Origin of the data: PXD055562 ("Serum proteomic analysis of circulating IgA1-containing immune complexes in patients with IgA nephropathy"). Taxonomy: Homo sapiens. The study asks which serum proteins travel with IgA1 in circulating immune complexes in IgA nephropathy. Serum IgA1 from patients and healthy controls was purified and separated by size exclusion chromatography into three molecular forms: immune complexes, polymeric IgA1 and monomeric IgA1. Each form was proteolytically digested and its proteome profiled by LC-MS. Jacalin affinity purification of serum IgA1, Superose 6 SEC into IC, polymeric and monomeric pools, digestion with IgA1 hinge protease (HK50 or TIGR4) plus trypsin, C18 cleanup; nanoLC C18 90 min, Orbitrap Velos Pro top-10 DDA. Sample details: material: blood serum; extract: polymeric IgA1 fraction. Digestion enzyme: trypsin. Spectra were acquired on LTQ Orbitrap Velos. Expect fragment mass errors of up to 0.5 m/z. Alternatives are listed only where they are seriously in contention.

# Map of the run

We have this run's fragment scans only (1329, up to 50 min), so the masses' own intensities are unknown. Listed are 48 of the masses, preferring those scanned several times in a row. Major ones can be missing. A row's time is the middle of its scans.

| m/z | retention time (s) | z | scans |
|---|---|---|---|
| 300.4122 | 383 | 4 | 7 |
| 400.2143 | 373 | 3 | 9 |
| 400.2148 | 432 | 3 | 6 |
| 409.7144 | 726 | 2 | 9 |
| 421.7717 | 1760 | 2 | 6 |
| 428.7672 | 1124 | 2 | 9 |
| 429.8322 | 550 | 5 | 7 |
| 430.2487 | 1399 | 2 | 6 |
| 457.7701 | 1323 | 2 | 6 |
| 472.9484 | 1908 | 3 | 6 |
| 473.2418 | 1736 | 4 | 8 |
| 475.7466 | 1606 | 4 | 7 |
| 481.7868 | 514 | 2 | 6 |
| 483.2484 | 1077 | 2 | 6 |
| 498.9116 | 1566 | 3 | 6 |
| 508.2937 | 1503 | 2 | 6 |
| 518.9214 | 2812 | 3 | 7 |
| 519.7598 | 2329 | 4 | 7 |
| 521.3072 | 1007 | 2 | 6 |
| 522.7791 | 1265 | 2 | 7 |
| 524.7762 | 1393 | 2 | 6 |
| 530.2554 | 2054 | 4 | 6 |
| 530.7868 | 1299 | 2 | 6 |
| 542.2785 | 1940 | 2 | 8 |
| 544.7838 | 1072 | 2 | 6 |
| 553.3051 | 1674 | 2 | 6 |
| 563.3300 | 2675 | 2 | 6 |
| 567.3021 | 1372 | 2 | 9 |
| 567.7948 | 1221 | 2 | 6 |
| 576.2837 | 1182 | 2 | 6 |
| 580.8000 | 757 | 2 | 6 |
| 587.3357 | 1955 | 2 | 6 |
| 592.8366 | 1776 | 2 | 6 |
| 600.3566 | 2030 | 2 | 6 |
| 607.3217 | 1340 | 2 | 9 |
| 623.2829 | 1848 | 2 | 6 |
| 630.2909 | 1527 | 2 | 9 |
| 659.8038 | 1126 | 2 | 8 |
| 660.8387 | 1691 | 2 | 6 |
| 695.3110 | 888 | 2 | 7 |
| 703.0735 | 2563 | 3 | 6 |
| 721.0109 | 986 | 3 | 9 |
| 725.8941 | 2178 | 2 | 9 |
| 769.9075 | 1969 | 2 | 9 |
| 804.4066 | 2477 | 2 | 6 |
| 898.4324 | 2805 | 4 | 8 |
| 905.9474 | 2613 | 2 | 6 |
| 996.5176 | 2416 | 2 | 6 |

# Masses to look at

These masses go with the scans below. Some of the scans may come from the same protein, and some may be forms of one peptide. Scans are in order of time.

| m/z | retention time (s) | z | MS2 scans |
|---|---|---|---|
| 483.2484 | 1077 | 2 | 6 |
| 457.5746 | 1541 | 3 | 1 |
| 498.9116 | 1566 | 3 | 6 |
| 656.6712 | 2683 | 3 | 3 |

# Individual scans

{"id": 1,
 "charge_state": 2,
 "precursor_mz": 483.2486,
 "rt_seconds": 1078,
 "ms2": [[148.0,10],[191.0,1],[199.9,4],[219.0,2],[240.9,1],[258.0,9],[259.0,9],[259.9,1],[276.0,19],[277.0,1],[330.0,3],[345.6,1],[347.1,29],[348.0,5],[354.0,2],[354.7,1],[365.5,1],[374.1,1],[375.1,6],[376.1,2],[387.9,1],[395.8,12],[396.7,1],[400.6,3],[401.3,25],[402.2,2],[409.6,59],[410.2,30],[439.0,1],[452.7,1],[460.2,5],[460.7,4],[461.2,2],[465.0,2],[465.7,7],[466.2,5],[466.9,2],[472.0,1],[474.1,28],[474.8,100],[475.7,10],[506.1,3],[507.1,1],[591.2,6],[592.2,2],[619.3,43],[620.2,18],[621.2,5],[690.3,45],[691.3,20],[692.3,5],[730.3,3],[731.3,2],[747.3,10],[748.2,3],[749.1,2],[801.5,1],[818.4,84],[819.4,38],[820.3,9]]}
Marked peaks: 460.2 -> y4 | 818.4 -> y7 | 409.6 -> y7++ | 506.1 -> b4 | 620.2 -> b5 | 691.3 -> b6 | 375.1 -> b3-NH3 | 474.1 -> parent-H2O++ | 376.1 -> b3-NH3 iso1 | 507.1 -> b4 iso1 | 621.2 -> b5 iso1 | 692.3 -> b6 iso1
Likeliest peptide: M[+15.9949]PFNNAKK
Chance of being right: 0.20
Not ruled out: FLNEDISK, probability 0.15; something unlisted, probability 0.65
Different peptides fit this precursor.

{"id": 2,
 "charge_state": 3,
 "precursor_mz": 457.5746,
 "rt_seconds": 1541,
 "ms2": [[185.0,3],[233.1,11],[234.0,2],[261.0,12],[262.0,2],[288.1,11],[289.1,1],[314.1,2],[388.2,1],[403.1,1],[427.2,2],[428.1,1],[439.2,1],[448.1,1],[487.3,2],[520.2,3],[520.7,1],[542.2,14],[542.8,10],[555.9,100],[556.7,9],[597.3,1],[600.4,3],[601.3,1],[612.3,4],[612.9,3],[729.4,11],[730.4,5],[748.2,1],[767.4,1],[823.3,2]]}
Marked peaks: 555.9 -> y10++ | 612.3 -> y11++ | 261.0 -> b2 | 600.4 -> b5-NH3 | 233.1 -> a2 | 601.3 -> b5-NH3 iso1
Likeliest peptide: M[+15.9949]IKVENDHGIAK
Chance of being right: 0.70
Not ruled out: something unlisted, probability 0.30
Protein: Titin (TTN, Q8WZ42), if the peptide is right

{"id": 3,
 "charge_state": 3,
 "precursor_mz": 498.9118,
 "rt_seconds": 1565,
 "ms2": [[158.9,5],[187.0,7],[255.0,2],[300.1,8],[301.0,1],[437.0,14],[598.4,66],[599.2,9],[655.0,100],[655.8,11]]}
Marked peaks: 598.4 -> y11++ | 655.0 -> y12++ | 437.0 -> y12+++ | 300.1 -> b3
Likeliest peptide: SVLPGCAEPWNHGK
Chance of being right: 0.60
Not ruled out: something unlisted, probability 0.40
Protein: Immunoglobulin heavy constant alpha 1 (IGHA1, P01876), if the peptide is right

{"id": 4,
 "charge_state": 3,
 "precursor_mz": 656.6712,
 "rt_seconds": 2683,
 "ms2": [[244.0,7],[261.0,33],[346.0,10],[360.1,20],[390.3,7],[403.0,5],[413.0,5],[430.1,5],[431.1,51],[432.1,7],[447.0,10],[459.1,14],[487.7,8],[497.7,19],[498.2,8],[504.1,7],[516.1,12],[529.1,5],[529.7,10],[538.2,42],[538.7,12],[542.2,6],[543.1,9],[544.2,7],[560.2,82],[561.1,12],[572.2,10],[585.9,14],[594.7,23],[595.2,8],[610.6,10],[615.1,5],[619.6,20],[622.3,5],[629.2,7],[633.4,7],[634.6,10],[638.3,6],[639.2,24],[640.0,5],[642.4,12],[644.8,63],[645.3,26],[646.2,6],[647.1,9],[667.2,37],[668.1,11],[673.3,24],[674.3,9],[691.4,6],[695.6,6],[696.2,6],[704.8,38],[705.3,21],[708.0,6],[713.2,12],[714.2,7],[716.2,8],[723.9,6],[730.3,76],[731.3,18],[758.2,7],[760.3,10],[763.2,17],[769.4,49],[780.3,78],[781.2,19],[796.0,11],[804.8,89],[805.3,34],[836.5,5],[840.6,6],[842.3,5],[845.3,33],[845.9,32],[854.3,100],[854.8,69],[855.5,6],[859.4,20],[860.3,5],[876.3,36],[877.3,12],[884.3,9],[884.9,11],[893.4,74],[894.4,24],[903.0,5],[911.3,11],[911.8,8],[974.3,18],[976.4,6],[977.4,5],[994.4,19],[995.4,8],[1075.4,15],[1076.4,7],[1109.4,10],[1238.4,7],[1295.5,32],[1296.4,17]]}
Marked peaks: 360.1 -> y3 | 431.1 -> y4 | 560.2 -> y5 | 673.3 -> y6 | 730.3 -> y7 | 859.4 -> y8 | 430.1 -> y8++ | 974.3 -> y9 | 487.7 -> y9++ | 1075.4 -> y10 | 538.2 -> y10++ | 594.7 -> y11++ | 504.1 -> b4 | 667.2 -> b5 | 780.3 -> b6 | 893.4 -> b7 | 994.4 -> b8 | 497.7 -> b8++ | 1109.4 -> b9 | 1238.4 -> b10 | 619.6 -> b10++ | 1295.5 -> b11 | 704.8 -> b12++ | 769.4 -> b13++ | 804.8 -> b14++ | 542.2 -> y5-H2O | 543.1 -> y5-NH3 | 529.1 -> y10-H2O++ | 585.9 -> y11-H2O++ | 642.4 -> y12-H2O++ | 763.2 -> b6-NH3 | 876.3 -> b7-NH3 | 976.4 -> b8-H2O | 760.3 -> b13-H2O++ | 796.0 -> b14-H2O++ | 261.0 -> y2 or b2 | 639.2 -> a5 or b11-H2O++ | 845.3 -> b15-H2O++ or y15-H2O++ | 854.3 -> y15++ or b15++ | 911.3 -> b16++ or y16++ | 432.1 -> y4 iso1 | 561.1 -> y5 iso1 | 668.1 -> b5 iso1 | 674.3 -> y6 iso1 | 731.3 -> y7 iso1 | 781.2 -> b6 iso1 | 860.3 -> y8 iso1 | 877.3 -> b7-NH3 iso1 | 894.4 -> b7 iso1 | 995.4 -> b8 iso1 | 1076.4 -> y10 iso1 | 1296.4 -> b11 iso1
Likeliest peptide: FLENYLLTDEGLEAVNK
Chance of being right: 0.99
Protein: Maltose/maltodextrin-binding periplasmic protein (malE, P0AEX9, Escherichia coli)

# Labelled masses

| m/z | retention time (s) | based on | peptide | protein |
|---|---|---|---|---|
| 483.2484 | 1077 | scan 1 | M[+15.9949]PFNNAKK (only a guess) | - |
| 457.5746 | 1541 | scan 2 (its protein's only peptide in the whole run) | M[+15.9949]IKVENDHGIAK (uncertain) | TTN, if the peptide is right (rests on one peptide) |
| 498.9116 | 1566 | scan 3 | SVLPGCAEPWNHGK (uncertain) | IGHA1, if the peptide is right |
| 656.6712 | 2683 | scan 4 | FLENYLLTDEGLEAVNK | malE |